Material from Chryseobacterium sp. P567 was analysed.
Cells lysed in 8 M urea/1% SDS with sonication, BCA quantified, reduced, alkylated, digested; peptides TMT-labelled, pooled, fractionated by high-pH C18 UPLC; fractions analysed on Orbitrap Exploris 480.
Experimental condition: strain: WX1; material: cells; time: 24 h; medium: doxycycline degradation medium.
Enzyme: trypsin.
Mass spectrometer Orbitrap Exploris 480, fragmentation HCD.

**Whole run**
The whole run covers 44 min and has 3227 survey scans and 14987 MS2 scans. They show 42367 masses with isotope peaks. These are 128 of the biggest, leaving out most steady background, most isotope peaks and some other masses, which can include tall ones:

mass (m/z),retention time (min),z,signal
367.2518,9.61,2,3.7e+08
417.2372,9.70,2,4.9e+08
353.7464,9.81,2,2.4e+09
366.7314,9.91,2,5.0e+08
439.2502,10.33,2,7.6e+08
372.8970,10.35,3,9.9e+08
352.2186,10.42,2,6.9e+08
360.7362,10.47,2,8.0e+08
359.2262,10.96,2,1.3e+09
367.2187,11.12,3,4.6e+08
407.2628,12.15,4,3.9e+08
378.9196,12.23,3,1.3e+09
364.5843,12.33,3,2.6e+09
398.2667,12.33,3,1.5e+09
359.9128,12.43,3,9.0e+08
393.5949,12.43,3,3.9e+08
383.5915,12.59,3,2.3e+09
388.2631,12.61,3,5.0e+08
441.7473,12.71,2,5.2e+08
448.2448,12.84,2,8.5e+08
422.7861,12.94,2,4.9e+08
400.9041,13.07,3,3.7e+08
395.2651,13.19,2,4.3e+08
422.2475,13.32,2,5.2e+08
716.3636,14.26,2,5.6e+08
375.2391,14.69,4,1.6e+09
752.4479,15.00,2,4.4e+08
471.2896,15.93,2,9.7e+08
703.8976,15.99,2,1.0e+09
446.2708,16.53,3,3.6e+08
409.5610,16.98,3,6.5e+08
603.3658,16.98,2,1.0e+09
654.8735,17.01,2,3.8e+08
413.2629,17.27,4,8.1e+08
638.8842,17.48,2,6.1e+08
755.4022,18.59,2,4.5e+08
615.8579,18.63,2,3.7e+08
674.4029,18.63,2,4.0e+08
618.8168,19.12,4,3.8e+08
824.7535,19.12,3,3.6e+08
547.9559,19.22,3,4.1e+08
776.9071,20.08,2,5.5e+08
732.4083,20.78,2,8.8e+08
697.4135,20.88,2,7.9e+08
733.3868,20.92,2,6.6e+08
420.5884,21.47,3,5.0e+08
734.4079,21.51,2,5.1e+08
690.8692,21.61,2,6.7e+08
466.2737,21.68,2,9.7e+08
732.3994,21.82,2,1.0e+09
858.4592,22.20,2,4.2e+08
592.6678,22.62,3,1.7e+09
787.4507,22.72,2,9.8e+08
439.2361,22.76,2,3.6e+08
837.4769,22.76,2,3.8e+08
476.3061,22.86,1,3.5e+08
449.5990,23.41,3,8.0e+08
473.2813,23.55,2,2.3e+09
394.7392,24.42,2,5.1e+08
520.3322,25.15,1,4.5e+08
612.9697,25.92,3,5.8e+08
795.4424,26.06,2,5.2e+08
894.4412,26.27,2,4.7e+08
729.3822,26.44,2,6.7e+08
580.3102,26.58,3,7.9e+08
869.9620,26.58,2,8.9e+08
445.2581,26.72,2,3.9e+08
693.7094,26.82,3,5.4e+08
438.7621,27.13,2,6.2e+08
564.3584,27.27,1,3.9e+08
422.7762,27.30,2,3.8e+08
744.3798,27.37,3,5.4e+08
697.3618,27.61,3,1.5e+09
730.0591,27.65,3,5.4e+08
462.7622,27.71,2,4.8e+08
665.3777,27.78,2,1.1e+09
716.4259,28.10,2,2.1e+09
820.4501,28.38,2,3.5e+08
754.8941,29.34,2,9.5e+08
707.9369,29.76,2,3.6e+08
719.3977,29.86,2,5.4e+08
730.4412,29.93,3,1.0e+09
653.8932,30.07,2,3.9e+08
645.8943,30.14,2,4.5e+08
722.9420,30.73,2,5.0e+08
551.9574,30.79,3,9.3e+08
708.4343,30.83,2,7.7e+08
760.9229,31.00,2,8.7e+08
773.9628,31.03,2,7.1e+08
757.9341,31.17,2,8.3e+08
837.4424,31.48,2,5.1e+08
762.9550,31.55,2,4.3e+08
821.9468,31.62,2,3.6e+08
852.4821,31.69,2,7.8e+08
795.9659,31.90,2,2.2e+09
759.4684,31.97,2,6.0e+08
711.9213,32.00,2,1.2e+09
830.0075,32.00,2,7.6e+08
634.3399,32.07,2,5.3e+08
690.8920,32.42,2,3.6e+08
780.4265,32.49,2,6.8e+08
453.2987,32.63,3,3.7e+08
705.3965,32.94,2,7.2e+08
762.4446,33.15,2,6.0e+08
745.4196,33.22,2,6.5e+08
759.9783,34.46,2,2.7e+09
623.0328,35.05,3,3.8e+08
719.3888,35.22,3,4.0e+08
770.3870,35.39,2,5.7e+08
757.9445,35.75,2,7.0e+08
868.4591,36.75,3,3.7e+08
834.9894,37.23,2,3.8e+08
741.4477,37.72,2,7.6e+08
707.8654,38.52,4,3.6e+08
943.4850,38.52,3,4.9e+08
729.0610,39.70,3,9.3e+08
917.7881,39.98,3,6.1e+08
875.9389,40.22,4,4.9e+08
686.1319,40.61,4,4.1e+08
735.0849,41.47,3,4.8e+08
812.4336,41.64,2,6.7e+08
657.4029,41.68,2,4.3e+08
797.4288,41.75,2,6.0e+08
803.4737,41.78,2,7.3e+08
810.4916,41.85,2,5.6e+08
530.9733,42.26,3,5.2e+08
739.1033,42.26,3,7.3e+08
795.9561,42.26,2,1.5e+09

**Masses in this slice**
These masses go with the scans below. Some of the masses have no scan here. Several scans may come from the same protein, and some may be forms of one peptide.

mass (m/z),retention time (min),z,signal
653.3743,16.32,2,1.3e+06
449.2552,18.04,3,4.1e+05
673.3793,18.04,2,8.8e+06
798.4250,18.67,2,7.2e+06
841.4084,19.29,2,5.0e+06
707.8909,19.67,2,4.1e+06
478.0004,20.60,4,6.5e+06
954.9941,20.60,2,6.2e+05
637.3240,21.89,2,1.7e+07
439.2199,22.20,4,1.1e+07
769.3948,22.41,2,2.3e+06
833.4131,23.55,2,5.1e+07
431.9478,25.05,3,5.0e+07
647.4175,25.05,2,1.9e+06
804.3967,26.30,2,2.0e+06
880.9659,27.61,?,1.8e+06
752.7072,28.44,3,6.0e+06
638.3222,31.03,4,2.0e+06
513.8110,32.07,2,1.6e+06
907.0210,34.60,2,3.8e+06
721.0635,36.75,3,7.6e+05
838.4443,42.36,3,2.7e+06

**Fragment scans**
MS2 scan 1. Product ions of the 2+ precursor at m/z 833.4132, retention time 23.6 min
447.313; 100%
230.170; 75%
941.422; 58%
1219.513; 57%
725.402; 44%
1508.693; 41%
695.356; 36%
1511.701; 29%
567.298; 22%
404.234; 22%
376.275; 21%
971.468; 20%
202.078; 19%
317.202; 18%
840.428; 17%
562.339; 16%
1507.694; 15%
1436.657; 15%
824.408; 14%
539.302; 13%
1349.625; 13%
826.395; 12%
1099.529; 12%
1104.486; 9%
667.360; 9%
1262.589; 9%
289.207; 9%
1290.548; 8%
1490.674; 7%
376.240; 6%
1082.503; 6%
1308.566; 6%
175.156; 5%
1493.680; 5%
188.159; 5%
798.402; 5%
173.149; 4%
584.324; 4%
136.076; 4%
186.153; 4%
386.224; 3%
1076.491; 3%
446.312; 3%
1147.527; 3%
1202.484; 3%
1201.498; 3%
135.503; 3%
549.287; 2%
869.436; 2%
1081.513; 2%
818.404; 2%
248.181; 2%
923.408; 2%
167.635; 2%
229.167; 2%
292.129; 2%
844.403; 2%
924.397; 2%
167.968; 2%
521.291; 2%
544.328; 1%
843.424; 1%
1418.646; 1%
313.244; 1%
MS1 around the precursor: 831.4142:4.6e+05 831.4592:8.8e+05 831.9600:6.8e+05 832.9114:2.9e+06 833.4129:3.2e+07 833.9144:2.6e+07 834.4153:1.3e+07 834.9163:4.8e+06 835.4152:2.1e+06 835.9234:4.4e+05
Assignments:
- y1 +K[TMT6plex], 376.275
- y2 +A, 447.313
- y3 +D, 562.339
- y4 +Y, 725.402
- y5 +D, 840.428
- y6 +M, 971.468
- y7 +Q, 1099.529
- y8 +Y, 1262.589
- y9 +S, 1349.625
- b1 +[TMT6plex]-S, 317.202
- b2 +S, 404.234
- b3 +Y, 567.298
- b4 +Q, 695.356
- b5 +M, 826.395
- b6 +D, 941.422
- b7 +Y, 1104.486
- b8 +D, 1219.513
- b9 +A, 1290.548
- y3-H2O, 544.328
- y7-H2O, 1081.513
- y7-NH3, 1082.503
- b2-H2O, 386.224
- b3-H2O, 549.287
- b6-H2O, 923.408
- b6-NH3, 924.397
- b8-H2O, 1201.498
- b8-NH3, 1202.484
- a1, 289.207
- a2, 376.240
- a3, 539.302
- a4, 667.360
- a5, 798.402
- a7, 1076.491
- prec-H2O^2, 824.408
- YQ internal, 292.129
- imm Y, 136.076
- tag ion, 230.170
Interpretation: [TMT6plex]-SSYQMDYDAK[TMT6plex]
Probability: 99%
Protein: Tetratricopeptide repeat protein (EU348_00025, A0A411DH07, Chryseobacterium indologenes)

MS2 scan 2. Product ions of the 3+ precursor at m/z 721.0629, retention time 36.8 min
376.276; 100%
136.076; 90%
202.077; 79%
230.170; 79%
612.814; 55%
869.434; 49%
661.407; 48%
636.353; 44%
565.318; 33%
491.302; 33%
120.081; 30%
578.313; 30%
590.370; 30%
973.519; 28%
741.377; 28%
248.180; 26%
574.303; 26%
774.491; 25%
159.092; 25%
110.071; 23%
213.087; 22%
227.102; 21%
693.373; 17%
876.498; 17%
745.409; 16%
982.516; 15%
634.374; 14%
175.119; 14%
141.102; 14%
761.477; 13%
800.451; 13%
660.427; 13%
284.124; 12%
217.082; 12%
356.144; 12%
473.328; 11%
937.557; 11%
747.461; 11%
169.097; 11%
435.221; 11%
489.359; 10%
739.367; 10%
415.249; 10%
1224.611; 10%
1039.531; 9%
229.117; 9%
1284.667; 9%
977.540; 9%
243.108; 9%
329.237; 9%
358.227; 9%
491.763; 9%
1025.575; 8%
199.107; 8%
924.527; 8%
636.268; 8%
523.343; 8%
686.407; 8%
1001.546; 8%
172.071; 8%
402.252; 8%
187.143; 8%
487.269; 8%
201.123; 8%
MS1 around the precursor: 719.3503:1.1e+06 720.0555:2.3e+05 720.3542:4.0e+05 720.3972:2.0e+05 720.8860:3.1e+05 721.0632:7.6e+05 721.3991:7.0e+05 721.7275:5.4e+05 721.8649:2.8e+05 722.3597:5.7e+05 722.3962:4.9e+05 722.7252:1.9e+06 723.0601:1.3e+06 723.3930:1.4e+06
Assignments:
- y1 +K[TMT6plex], 376.276
- y2 +D, 491.302
- y3 +V, 590.370
- y4 +A, 661.407
- y5 +L, 774.491
- y6 +Y, 937.557
- b2 +[TMT6plex]-NA, 415.249
- b3 +Y, 578.313
- b4 +Y, 741.377
- b5 +Q, 869.434
- b6 +L, 982.516
- b7 +G, 1039.531
- b9 +NA, 1224.611
- GNA internal, 243.108
- imm Y, 136.076
- tag ion, 230.170
Interpretation: [TMT6plex]-NAYYQLGNAYLAVDK[TMT6plex]
Probability: 99%
Protein: Tetratricopeptide repeat protein (EU348_00025, A0A411DH07, Chryseobacterium indologenes)

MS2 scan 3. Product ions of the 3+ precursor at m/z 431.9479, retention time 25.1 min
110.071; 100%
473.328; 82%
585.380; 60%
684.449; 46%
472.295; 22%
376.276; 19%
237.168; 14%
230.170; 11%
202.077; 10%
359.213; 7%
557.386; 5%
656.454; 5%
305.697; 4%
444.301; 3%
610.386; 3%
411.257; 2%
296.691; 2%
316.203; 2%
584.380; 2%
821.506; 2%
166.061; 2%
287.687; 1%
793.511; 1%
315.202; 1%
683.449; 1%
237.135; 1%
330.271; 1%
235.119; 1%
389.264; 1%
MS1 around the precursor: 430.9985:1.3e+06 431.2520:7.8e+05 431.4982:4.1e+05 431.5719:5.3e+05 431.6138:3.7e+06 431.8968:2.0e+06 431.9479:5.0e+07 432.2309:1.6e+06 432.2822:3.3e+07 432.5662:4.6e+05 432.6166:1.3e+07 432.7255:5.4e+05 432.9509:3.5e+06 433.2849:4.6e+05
Assignments:
- y1 +K[TMT6plex], 376.276
- y2 +P, 473.328
- y2^2, 237.168
- y3 +H, 610.386
- y3^2, 305.697
- b1 +[TMT6plex]-E, 359.213
- b2 +L, 472.295
- b3 +L, 585.380
- b4 +V, 684.449
- b5 +H, 821.506
- b5^2, 411.257
- a2, 444.301
- a3, 557.386
- a4, 656.454
- a5, 793.511
- HP internal, 235.119
- VH internal, 237.135
- imm H, 110.071
- tag ion, 230.170
Interpretation: [TMT6plex]-ELLVHPK[TMT6plex]
Probability: 99%
Protein: Aspartate aminotransferase family protein (EU348_05490, A0A411DU21, Chryseobacterium indologenes)

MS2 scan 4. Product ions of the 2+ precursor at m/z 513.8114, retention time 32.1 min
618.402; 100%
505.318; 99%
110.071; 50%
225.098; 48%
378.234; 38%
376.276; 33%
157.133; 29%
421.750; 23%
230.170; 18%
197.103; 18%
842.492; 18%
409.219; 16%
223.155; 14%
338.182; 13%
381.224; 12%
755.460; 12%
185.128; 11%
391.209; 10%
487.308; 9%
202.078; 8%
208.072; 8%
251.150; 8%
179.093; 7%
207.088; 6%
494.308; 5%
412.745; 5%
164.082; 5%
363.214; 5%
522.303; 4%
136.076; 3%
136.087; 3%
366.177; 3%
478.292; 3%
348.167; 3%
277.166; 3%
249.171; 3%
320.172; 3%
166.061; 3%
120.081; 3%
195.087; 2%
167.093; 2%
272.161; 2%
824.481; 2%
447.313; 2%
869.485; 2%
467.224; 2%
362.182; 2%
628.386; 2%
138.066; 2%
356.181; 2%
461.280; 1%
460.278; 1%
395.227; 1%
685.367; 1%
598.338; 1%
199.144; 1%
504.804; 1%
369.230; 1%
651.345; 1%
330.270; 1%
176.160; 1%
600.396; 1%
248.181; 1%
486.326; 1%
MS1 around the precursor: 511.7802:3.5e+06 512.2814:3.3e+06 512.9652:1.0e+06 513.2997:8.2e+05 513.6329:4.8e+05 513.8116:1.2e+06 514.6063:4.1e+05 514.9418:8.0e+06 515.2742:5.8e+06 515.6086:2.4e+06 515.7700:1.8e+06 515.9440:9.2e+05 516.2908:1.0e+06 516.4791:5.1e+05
Assignments: no assignments
Interpretation: unidentified

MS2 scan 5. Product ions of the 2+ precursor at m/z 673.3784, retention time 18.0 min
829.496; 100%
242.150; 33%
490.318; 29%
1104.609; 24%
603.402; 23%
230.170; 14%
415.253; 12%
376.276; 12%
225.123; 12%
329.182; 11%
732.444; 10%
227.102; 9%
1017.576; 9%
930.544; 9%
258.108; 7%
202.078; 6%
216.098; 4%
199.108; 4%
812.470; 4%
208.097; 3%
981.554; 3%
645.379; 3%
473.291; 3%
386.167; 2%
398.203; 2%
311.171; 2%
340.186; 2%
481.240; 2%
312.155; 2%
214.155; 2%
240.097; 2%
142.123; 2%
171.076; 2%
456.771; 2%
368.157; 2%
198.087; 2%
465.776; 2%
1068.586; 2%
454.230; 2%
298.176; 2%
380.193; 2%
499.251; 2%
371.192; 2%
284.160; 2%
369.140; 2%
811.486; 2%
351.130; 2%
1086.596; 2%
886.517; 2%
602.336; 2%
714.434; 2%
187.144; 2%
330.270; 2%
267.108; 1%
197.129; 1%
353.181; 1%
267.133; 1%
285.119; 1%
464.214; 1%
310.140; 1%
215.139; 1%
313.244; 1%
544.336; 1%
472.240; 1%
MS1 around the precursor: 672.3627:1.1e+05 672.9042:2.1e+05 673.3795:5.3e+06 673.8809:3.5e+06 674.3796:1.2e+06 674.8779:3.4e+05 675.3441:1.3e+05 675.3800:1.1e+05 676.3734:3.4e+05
Assignments:
- y1 +K[TMT6plex], 376.276
- y2 +N, 490.318
- y3 +I, 603.402
- y4 +E, 732.444
- y5 +P, 829.496
- y5^2, 415.253
- y6 +T, 930.544
- y6^2, 465.776
- y7 +S, 1017.576
- y8 +S, 1104.609
- b2 +LQ, 242.150
- b3 +S, 329.182
- y2-NH3, 473.291
- y4-H2O, 714.434
- y5-H2O, 811.486
- y5-NH3, 812.470
- y6-H2O^2, 456.771
- y8-H2O, 1086.596
- b2-NH3, 225.123
- b3-H2O, 311.171
- b3-NH3, 312.155
- b4-H2O, 398.203
- b5-H2O, 499.251
- a2, 214.155
- QS-H2O internal, 198.087
- TP internal, 199.108
- QS internal, 216.098
- PE internal, 227.102
- PEI internal, 340.186
- PEIN internal, 454.230
- tag ion, 230.170
Interpretation: LQSSTPEINK[TMT6plex]
Probability: 99%
Protein: Tetratricopeptide repeat protein (EU348_00025, A0A411DH07, Chryseobacterium indologenes)

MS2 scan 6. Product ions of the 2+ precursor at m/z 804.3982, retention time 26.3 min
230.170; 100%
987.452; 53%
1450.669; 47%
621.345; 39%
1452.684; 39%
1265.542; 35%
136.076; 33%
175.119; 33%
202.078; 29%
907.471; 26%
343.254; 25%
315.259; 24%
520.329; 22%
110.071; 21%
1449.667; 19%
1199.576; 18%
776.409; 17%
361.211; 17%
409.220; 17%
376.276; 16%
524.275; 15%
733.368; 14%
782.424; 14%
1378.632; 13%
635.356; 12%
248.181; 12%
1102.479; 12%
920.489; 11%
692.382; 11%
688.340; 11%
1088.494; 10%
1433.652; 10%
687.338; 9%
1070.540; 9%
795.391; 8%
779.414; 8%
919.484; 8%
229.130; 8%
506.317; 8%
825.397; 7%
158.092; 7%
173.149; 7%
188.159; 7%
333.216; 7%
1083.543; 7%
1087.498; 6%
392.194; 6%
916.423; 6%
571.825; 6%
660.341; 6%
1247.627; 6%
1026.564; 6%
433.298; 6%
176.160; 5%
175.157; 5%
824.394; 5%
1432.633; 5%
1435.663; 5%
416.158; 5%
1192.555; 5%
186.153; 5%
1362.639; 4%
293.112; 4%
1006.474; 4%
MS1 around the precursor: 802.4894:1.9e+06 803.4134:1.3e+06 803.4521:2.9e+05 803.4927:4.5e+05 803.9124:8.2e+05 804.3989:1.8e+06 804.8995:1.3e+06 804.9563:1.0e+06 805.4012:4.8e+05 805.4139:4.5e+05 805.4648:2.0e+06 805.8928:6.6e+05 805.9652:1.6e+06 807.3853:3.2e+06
Assignments:
- y1 +R, 175.119
- y3 +YA, 409.220
- y7, 916.423
- y8 +A, 987.452
- y9 +N[Deamidated], 1102.479
- y10 +Y, 1265.542
- b1 +[TMT6plex]-I, 343.254
- b2 +Y, 506.317
- b3 +N[Deamidated], 621.345
- b4 +A, 692.382
- b5 +S, 779.414
- b6 +Q, 907.471
- b7 +Y, 1070.540
- b8 +E, 1199.576
- b9 +Y, 1362.639
- y1-NH3, 158.092
- y2-NH3, 229.130
- y3-NH3, 392.194
- a1, 315.259
- prec-H2O^2, 795.391
- YE internal, 293.112
- imm Y, 136.076
- tag ion, 230.170
Interpretation: [TMT6plex]-IYN[Deamidated]ASQYEYAR
Probability: 99%
Protein: Tetratricopeptide repeat protein (EU348_00025, A0A411DH07, Chryseobacterium indologenes)

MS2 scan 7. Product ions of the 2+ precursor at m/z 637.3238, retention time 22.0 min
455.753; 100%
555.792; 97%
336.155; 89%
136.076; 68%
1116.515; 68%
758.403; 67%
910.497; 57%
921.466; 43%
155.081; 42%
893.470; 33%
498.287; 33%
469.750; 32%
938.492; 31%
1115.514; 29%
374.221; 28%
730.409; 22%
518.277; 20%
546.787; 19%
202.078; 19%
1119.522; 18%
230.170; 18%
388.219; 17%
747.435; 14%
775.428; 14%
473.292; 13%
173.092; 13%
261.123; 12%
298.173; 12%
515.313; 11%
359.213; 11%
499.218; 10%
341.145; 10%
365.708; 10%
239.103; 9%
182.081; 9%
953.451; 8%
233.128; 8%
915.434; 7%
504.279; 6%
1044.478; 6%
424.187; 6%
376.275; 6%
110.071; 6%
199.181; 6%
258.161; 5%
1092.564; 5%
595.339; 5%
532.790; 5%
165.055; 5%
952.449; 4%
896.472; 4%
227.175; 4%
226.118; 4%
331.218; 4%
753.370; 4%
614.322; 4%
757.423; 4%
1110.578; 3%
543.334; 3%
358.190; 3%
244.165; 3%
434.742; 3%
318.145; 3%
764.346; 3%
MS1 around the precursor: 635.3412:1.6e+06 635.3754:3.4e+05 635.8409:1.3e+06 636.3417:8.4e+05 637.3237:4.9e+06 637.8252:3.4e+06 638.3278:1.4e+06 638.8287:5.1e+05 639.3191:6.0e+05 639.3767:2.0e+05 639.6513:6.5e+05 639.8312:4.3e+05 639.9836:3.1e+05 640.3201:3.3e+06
Assignments:
- y1 +Y, 182.081
- y2 +G, 239.103
- y3 +P, 336.155
- y4 +Y, 499.218
- y7 +RPY, 915.434
- b1 +[TMT6plex]-E, 359.213
- b2 +R, 515.313
- b4 +PY, 775.428
- b4^2, 388.219
- b5 +Y, 938.492
- b5^2, 469.750
- b6^2 +P, 518.277
- b7 +G, 1092.564
- b7^2, 546.787
- y3-H2O, 318.145
- b2-NH3, 498.287
- b3-NH3, 595.339
- b4-H2O, 757.423
- b4-NH3, 758.403
- b5-NH3, 921.466
- a1, 331.218
- a4, 747.435
- a5, 910.497
- PG internal, 155.081
- PY-CO internal, 233.128
- PY internal, 261.123
- PYY internal, 424.187
- imm Y, 136.076
- tag ion, 230.170
Interpretation: [TMT6plex]-ERPYYPGY
Probability: 99%
Protein: Transcription termination/antitermination protein NusG (nusG, A0A0N0ZW52, Chryseobacterium indologenes)

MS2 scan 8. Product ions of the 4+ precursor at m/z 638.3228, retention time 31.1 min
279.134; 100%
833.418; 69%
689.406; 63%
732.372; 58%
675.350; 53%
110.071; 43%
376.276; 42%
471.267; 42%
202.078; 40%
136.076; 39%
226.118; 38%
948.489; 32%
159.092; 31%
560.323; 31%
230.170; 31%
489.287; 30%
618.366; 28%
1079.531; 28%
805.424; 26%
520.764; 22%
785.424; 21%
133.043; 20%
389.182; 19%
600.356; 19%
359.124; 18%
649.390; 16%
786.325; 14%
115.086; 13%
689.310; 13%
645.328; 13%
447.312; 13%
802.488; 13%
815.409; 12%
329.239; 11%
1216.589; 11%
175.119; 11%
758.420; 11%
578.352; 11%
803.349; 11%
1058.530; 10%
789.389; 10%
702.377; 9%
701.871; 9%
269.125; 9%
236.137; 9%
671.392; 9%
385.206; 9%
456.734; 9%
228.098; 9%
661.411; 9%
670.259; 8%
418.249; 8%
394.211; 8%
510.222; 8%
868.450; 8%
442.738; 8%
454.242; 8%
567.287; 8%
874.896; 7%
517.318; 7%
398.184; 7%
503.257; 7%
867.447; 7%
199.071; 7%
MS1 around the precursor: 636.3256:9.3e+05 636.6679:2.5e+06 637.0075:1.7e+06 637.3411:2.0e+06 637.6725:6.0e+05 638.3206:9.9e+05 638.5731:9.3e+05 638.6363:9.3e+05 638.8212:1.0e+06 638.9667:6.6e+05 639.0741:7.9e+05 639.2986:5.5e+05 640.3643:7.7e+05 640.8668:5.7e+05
Assignments:
- y1 +R, 175.119
- y4 +PQA, 471.267
- y4^2, 236.137
- y8, 785.424
- y9 +Y, 948.489
- y10 +M, 1079.531
- y11 +H, 1216.589
- y16^2, 874.896
- b1 +[TMT6plex]-V, 329.239
- b3 +TS, 517.318
- b4 +T, 618.366
- b5 +A, 689.406
- b6 +I, 802.488
- y4-NH3, 454.242
- b4-H2O, 600.356
- b5-H2O, 671.392
- a5, 661.411
- imm H, 110.071
- imm C(cam), 133.043
- imm Y, 136.076
- tag ion, 230.170
Interpretation: [TMT6plex]-VTSTAIC[Carbamidomethyl]GSDLHMYSGGIPQAR
Probability: 99%
Protein: Glutathione-dependent formaldehyde dehydrogenase (EU348_10755, A0A411DMQ7, Chryseobacterium indologenes)

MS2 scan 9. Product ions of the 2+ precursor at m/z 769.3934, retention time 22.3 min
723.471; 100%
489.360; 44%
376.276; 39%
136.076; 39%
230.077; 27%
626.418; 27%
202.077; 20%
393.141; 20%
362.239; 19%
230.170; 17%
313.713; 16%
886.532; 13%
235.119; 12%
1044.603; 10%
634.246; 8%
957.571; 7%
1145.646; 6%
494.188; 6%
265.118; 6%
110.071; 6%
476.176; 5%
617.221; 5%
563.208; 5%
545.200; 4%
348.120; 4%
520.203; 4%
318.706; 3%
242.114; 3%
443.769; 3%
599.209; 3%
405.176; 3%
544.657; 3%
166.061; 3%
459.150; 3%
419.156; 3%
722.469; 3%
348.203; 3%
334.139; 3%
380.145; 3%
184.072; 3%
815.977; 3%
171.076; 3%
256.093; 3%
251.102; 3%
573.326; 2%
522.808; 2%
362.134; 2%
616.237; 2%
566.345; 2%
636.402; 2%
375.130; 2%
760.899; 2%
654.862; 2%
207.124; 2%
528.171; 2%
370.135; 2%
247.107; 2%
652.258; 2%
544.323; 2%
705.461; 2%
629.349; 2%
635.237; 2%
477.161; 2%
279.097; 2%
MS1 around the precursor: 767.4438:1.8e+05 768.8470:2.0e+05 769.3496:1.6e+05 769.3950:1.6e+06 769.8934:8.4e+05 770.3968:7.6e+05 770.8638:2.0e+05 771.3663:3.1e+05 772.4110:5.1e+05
Assignments:
- y1 +K[TMT6plex], 376.276
- y2 +L, 489.360
- y3 +H, 626.418
- y4 +P, 723.471
- y5 +Y, 886.532
- y5^2, 443.769
- y6 +A, 957.571
- y7 +S, 1044.603
- y7^2, 522.808
- y8 +T, 1145.646
- y8^2, 573.326
- y9^2 +Y, 654.862
- b2 +ND, 230.077
- b3 +Y, 393.141
- b4 +T, 494.188
- b6 +SA, 652.258
- y4-H2O, 705.461
- b3-H2O, 375.130
- b4-H2O, 476.176
- b4-NH3, 477.161
- b5-H2O, 563.208
- b6-H2O, 634.246
- b6-NH3, 635.237
- PH-CO internal, 207.124
- PH internal, 235.119
- YT-H2O internal, 247.107
- DY-CO internal, 251.102
- YT internal, 265.118
- DY internal, 279.097
- PHL internal, 348.203
- DYT-H2O internal, 362.134
- DYT internal, 380.145
- imm H, 110.071
- imm Y, 136.076
- tag ion, 230.170
Interpretation: NDYTSAYPHLK[TMT6plex]
Probability: 99%
Protein: Tetratricopeptide repeat protein (EU348_00025, A0A411DH07, Chryseobacterium indologenes)

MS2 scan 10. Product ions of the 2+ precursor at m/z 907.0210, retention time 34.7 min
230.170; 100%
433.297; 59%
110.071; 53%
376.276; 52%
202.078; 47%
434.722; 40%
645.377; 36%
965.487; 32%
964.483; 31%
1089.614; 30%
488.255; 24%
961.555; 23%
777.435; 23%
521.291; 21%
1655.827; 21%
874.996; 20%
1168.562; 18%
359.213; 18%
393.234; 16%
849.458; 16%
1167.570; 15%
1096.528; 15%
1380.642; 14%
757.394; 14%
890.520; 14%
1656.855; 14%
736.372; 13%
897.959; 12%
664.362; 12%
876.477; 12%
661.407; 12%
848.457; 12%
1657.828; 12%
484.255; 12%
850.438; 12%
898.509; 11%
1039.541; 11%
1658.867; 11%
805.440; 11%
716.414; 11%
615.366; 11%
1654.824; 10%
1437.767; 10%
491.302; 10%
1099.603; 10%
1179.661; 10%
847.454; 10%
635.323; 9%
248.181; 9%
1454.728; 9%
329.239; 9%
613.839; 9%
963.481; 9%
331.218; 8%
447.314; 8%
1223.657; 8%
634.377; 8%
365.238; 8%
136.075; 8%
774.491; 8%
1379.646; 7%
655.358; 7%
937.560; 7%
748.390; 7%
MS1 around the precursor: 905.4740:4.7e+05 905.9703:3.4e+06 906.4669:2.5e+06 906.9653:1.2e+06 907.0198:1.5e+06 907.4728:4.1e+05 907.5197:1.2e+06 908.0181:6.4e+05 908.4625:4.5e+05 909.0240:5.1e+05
Relative to scan 2, this peptide measures about 348.14 Da lighter. Recurring here: scan 2's y1, y2, y4, y5 and y6. Moved by the same mass: that scan's b4 to 393.234 (b1 here), b5 to 521.291 (b2 here), b6 to 634.377 (b3 here), b9 to 876.477 (b6 here).
Assignments:
- y1 +K[TMT6plex], 376.276
- y2 +D, 491.302
- y4 +AV, 661.407
- y5 +L, 774.491
- y6 +Y, 937.560
- y9 +GNA, 1179.661
- b1 +[TMT6plex]-Y, 393.234
- b2 +Q, 521.291
- b3 +L, 634.377
- b5 +GN, 805.440
- b6 +A, 876.477
- b7 +Y, 1039.541
- b9 +LA, 1223.657
- b11 +VD, 1437.767
- a1, 365.238
- prec-NH3^2, 898.509
- imm Y, 136.075
- tag ion, 230.170
Interpretation: [TMT6plex]-YQLGNAYLAVDK[TMT6plex]
Probability: 90%
Protein: Tetratricopeptide repeat protein (EU348_00025, A0A411DH07, Chryseobacterium indologenes)

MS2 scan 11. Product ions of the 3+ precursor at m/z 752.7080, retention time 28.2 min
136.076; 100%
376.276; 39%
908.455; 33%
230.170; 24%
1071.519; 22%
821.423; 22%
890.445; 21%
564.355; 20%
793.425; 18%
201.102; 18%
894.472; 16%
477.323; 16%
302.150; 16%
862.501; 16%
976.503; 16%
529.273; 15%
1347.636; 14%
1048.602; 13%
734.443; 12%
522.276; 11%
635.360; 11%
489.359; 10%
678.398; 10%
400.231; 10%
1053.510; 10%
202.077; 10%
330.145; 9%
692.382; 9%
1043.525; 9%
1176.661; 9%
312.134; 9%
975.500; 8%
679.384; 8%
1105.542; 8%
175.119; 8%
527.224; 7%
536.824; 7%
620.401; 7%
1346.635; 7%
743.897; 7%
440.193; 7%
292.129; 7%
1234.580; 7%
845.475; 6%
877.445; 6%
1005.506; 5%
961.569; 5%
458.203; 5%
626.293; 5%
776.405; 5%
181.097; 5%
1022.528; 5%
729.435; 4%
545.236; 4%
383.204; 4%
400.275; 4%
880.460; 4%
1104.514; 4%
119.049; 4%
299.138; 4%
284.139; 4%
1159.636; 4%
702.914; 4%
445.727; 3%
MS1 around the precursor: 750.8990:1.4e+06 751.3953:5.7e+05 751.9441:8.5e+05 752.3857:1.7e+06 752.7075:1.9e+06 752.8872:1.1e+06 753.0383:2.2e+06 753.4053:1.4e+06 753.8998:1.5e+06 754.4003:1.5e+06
Assignments:
- y1 +K[TMT6plex], 376.276
- y2 +T, 477.323
- y3 +S, 564.355
- y4 +N[Deamidated], 679.384
- y5 +N, 793.425
- y6 +T, 894.472
- y7 +Q, 1022.528
- b2 +[TMT6plex]-YE, 522.276
- b3 +L, 635.360
- b4 +G, 692.382
- b5 +E, 821.423
- b6 +S, 908.455
- b7 +Y, 1071.519
- b8 +Y, 1234.580
- y5-NH3, 776.405
- y6-NH3, 877.445
- y7-NH3, 1005.506
- b6-H2O, 890.445
- b7-H2O, 1053.510
- a6, 880.460
- a7, 1043.525
- YQ internal, 292.129
- imm Y, 136.076
- tag ion, 230.170
Interpretation: [TMT6plex]-YELGESYYQTNN[Deamidated]STK[TMT6plex]
Probability: 80%
Lower-ranked matches: [TMT6plex]-YELGESYYQTN[Deamidated]NSTK[TMT6plex] (prob. 20%)
These differ only in where the modification sits.
Protein: Tetratricopeptide repeat protein (EU348_00025, A0A411DH07, Chryseobacterium indologenes)

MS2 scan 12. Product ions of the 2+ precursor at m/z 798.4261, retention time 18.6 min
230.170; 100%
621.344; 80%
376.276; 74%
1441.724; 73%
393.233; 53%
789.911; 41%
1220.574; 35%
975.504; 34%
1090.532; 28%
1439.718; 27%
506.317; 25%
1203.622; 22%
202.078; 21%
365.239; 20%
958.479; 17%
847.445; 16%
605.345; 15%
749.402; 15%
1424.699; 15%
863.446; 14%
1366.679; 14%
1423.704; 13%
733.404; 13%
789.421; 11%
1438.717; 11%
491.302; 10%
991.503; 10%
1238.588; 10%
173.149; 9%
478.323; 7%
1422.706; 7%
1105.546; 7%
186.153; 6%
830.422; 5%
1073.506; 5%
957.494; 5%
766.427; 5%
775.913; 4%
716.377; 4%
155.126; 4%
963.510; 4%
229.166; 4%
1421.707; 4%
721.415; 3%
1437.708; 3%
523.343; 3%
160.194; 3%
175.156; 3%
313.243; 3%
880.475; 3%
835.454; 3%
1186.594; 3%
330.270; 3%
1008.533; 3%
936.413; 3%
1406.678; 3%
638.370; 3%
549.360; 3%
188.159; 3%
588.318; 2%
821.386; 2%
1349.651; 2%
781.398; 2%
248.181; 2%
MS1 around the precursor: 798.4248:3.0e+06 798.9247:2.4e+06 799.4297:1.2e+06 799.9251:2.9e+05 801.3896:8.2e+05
Assignments:
- y1 +K[TMT6plex], 376.276
- y2 +D, 491.302
- y3 +N, 605.345
- y4 +Q, 733.404
- y5 +N, 847.445
- y6 +Q, 975.504
- y7 +D, 1090.532
- y8 +I, 1203.622
- b1 +[TMT6plex]-Y, 393.233
- b2 +I, 506.317
- b3 +D, 621.344
- b4 +Q, 749.402
- b5 +N, 863.446
- b6 +Q, 991.503
- b7 +N, 1105.546
- b8 +D, 1220.574
- y3-NH3, 588.318
- y4-NH3, 716.377
- y5-NH3, 830.422
- y6-H2O, 957.494
- y6-NH3, 958.479
- y7-NH3, 1073.506
- y8-NH3, 1186.594
- a1, 365.239
- a2, 478.323
- a5, 835.454
- a6, 963.510
- prec-H2O^2, 789.421
- prec-NH3^2, 789.911
- tag ion, 230.170
Interpretation: [TMT6plex]-YIDQNQNDK[TMT6plex]
Probability: 99%
Protein: Tetratricopeptide repeat protein (EU348_00025, A0A411DH07, Chryseobacterium indologenes)

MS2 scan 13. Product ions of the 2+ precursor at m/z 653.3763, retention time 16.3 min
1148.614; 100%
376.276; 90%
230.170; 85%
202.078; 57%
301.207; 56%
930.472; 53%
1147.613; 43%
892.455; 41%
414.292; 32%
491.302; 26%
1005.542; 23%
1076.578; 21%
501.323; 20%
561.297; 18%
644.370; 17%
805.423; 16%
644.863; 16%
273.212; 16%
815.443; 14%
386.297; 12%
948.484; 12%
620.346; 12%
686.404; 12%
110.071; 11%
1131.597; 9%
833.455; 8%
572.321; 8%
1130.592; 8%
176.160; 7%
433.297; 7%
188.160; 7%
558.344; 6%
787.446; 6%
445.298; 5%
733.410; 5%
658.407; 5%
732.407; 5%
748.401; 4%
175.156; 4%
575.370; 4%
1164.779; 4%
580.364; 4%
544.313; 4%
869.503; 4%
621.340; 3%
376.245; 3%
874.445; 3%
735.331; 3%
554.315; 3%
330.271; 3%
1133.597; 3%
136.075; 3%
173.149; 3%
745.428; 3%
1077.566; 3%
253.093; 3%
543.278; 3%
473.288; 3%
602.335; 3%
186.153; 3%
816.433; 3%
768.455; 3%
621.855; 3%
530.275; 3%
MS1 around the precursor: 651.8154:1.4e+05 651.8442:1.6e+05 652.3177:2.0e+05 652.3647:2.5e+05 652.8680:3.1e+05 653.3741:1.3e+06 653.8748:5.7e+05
Assignments:
- y1 +K[TMT6plex], 376.276
- y2 +N[Deamidated], 491.302
- y3 +E, 620.346
- y4 +Q, 748.401
- y5 +G, 805.423
- y6 +S, 892.455
- y7 +I, 1005.542
- b1 +[TMT6plex]-A, 301.207
- b2 +I, 414.292
- b3 +S, 501.323
- b4 +G, 558.344
- b5 +Q, 686.404
- b6 +E, 815.443
- b7 +N[Deamidated], 930.472
- y3-H2O, 602.335
- y6-H2O, 874.445
- a1, 273.212
- a2, 386.297
- a5, 658.407
- a6, 787.446
- prec-H2O^2, 644.370
- prec-NH3^2, 644.863
- tag ion, 230.170
Interpretation: [TMT6plex]-AISGQEN[Deamidated]K[TMT6plex]
Probability: 99%
Protein: Transcription termination/antitermination protein NusG (nusG, A0A0N0ZW52, Chryseobacterium indologenes)

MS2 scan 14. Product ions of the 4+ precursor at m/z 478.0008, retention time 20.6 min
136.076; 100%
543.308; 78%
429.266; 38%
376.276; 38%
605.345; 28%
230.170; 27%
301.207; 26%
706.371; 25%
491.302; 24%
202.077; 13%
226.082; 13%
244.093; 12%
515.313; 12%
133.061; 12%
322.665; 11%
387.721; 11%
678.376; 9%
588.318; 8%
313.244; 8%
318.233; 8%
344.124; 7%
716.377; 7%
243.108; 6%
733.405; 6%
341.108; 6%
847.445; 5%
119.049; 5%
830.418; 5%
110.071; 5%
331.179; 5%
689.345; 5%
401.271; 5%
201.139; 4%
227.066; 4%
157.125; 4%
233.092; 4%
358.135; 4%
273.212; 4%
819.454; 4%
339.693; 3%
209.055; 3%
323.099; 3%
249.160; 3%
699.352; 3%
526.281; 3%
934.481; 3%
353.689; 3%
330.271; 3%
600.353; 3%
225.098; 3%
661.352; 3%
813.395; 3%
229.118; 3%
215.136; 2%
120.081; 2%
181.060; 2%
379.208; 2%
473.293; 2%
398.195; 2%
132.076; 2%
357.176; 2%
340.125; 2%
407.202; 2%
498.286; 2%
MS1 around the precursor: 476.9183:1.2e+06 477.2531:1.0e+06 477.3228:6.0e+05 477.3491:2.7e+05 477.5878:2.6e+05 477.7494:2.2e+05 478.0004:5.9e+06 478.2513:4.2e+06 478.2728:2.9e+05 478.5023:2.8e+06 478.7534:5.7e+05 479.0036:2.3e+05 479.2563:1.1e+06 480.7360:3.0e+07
Compared with scan 12, the neutral mass is about 313.14 Da heavier. Recurring here: that scan's y1, y2, y3, y4 and y5. Moved by the same mass: scan 12's b1 to 706.371 (b4 here), b2 to 819.454 (b5 here), b3 to 934.481 (b6 here).
Assignments:
- y1 +K[TMT6plex], 376.276
- y2 +D, 491.302
- y3 +N, 605.345
- y4 +Q, 733.405
- y5 +N, 847.445
- b1 +[TMT6plex]-A, 301.207
- b2 +Q, 429.266
- b3 +N, 543.308
- b4 +Y, 706.371
- b5 +I, 819.454
- b6 +D, 934.481
- y2-H2O, 473.293
- y3-NH3, 588.318
- y4-NH3, 716.377
- y5-NH3, 830.418
- b3-NH3, 526.281
- b4-NH3, 689.345
- a1, 273.212
- a2, 401.271
- a3, 515.313
- a4, 678.376
- ID internal, 229.118
- QN internal, 243.108
- DQ internal, 244.093
- IDQ internal, 357.176
- DQN internal, 358.135
- imm Y, 136.076
- tag ion, 230.170
Interpretation: [TMT6plex]-AQNYIDQNQNDK[TMT6plex]
Probability: 99%
Protein: Tetratricopeptide repeat protein (EU348_00025, A0A411DH07, Chryseobacterium indologenes)

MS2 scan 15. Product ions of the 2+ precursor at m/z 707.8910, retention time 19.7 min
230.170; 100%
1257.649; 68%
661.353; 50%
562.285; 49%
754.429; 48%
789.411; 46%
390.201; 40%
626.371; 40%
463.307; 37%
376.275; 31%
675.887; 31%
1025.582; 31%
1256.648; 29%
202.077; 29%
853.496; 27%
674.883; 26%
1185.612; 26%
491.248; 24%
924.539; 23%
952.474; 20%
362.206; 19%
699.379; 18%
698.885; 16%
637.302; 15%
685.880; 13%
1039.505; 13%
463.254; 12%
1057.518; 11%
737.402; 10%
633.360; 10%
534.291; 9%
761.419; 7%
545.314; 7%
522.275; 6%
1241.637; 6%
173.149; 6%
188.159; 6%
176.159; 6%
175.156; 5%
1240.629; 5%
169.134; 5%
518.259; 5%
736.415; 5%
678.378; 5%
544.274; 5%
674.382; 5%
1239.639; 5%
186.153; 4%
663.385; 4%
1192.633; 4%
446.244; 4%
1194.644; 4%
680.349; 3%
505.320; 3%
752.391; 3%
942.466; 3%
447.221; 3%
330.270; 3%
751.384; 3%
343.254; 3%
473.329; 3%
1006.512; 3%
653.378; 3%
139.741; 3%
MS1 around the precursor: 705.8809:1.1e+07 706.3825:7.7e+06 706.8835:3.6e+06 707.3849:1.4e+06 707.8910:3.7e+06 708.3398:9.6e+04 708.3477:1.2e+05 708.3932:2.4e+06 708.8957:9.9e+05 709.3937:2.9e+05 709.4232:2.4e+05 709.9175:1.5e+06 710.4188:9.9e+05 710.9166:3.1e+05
Assignments:
- y1 +K[TMT6plex], 376.275
- y2 +S, 463.307
- y3 +Y, 626.371
- y4 +Q, 754.429
- y5 +V, 853.496
- y6 +A, 924.539
- y7 +T, 1025.582
- b1 +[TMT6plex]-C[Carbamidomethyl], 390.201
- b2 +T, 491.248
- b3 +A, 562.285
- b4 +V, 661.353
- b5 +Q, 789.411
- b6 +Y, 952.474
- b7 +S, 1039.505
- y4-H2O, 736.415
- y4-NH3, 737.402
- b3-H2O, 544.274
- a1, 362.206
- a2, 463.254
- a3, 534.291
- a4, 633.360
- a5, 761.419
- prec-H2O^2, 698.885
- prec-NH3^2, 699.379
- tag ion, 230.170
Interpretation: [TMT6plex]-C[Carbamidomethyl]TAVQYSK[TMT6plex]
Probability: 99%
Protein: glutaryl-CoA dehydrogenase (ETF) (EG352_01720, A0AAD0YPS6, Chryseobacterium indologenes)

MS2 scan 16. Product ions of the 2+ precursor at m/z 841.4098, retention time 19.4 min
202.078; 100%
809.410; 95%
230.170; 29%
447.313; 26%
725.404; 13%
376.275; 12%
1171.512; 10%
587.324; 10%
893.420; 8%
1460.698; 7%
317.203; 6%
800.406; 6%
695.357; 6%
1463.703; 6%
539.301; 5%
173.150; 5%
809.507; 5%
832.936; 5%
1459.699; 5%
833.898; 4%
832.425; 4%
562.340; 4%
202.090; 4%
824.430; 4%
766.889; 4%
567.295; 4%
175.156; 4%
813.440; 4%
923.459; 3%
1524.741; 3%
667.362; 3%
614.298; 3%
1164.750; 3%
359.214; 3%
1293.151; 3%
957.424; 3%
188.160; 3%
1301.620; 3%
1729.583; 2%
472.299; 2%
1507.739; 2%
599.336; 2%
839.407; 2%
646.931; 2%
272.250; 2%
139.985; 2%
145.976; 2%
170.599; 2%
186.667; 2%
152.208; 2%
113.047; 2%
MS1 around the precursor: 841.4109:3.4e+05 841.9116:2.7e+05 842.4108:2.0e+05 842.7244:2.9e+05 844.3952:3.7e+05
Against scan 1, this peptide measures about 15.99 Da heavier. The peaks in common include scan 1's b1, b3, b4, y1, y2, y3 and y4. Shifted by that mass: that scan's b6 to 957.424.
Assignments:
- y1 +K[TMT6plex], 376.275
- y2 +A, 447.313
- y3 +D, 562.340
- y4 +Y, 725.404
- b1 +[TMT6plex]-S, 317.203
- b3 +SY, 567.295
- b4 +Q, 695.357
- b6 +M[Oxidation]D, 957.424
- y9-CH4SO, 1301.620
- b6-CH4SO, 893.420
- b8-CH4SO, 1171.512
- a3, 539.301
- a4, 667.362
- prec-CH4SO^2, 809.410
- tag ion, 230.170
Interpretation: [TMT6plex]-SSYQM[Oxidation]DYDAK[TMT6plex]
Probability: 99%
Protein: Tetratricopeptide repeat protein (EU348_00025, A0A411DH07, Chryseobacterium indologenes)

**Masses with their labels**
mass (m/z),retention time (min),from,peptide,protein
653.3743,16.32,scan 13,[TMT6plex]-AISGQEN[Deamidated]K[TMT6plex],nusG
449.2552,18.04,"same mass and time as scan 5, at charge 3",LQSSTPEINK[TMT6plex],Tetratricopeptide repeat protein (A0A411DH07)
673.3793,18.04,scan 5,LQSSTPEINK[TMT6plex],Tetratricopeptide repeat protein (A0A411DH07)
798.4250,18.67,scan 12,[TMT6plex]-YIDQNQNDK[TMT6plex],Tetratricopeptide repeat protein (A0A411DH07)
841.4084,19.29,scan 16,[TMT6plex]-SSYQM[Oxidation]DYDAK[TMT6plex],Tetratricopeptide repeat protein (A0A411DH07)
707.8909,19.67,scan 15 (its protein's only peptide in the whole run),[TMT6plex]-C[Carbamidomethyl]TAVQYSK[TMT6plex],glutaryl-CoA dehydrogenase (ETF) (A0AAD0YPS6) (rests on one peptide)
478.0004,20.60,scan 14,[TMT6plex]-AQNYIDQNQNDK[TMT6plex],Tetratricopeptide repeat protein (A0A411DH07)
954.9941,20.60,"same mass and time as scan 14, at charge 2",[TMT6plex]-AQNYIDQNQNDK[TMT6plex],Tetratricopeptide repeat protein (A0A411DH07)
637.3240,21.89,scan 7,[TMT6plex]-ERPYYPGY,nusG
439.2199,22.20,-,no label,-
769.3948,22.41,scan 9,NDYTSAYPHLK[TMT6plex],Tetratricopeptide repeat protein (A0A411DH07)
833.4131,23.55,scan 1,[TMT6plex]-SSYQMDYDAK[TMT6plex],Tetratricopeptide repeat protein (A0A411DH07)
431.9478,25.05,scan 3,[TMT6plex]-ELLVHPK[TMT6plex],Aspartate aminotransferase family protein (A0A411DU21)
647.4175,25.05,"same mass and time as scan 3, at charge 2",[TMT6plex]-ELLVHPK[TMT6plex],Aspartate aminotransferase family protein (A0A411DU21)
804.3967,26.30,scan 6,[TMT6plex]-IYN[Deamidated]ASQYEYAR,Tetratricopeptide repeat protein (A0A411DH07)
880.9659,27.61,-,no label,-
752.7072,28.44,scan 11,[TMT6plex]-YELGESYYQTNN[Deamidated]STK[TMT6plex] (site uncertain),Tetratricopeptide repeat protein (A0A411DH07)
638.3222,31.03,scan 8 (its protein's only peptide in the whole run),[TMT6plex]-VTSTAIC[Carbamidomethyl]GSDLHMYSGGIPQAR,Glutathione-dependent formaldehyde dehydrogenase (A0A411DMQ7) (rests on one peptide)
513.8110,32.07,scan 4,no label,-
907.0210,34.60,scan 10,[TMT6plex]-YQLGNAYLAVDK[TMT6plex],Tetratricopeptide repeat protein (A0A411DH07)
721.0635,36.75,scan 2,[TMT6plex]-NAYYQLGNAYLAVDK[TMT6plex],Tetratricopeptide repeat protein (A0A411DH07)
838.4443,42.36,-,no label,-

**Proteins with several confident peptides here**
- Scans 1, 2, 5, 6, 9, 10, 11, 12, 14 and 16: 9 peptides of Tetratricopeptide repeat protein (EU348_00025, A0A411DH07, Chryseobacterium indologenes). These scans cover residues 45-55, 263-273, 320-334, 344-353, 420-429, 652-663 and 759-773 of its 987 residues.
- Scans 7 and 13: 2 peptides of Transcription termination/antitermination protein NusG (nusG, A0A0N0ZW52, Chryseobacterium indologenes). These scans cover residues 11-18 and 58-65 of its 180 residues.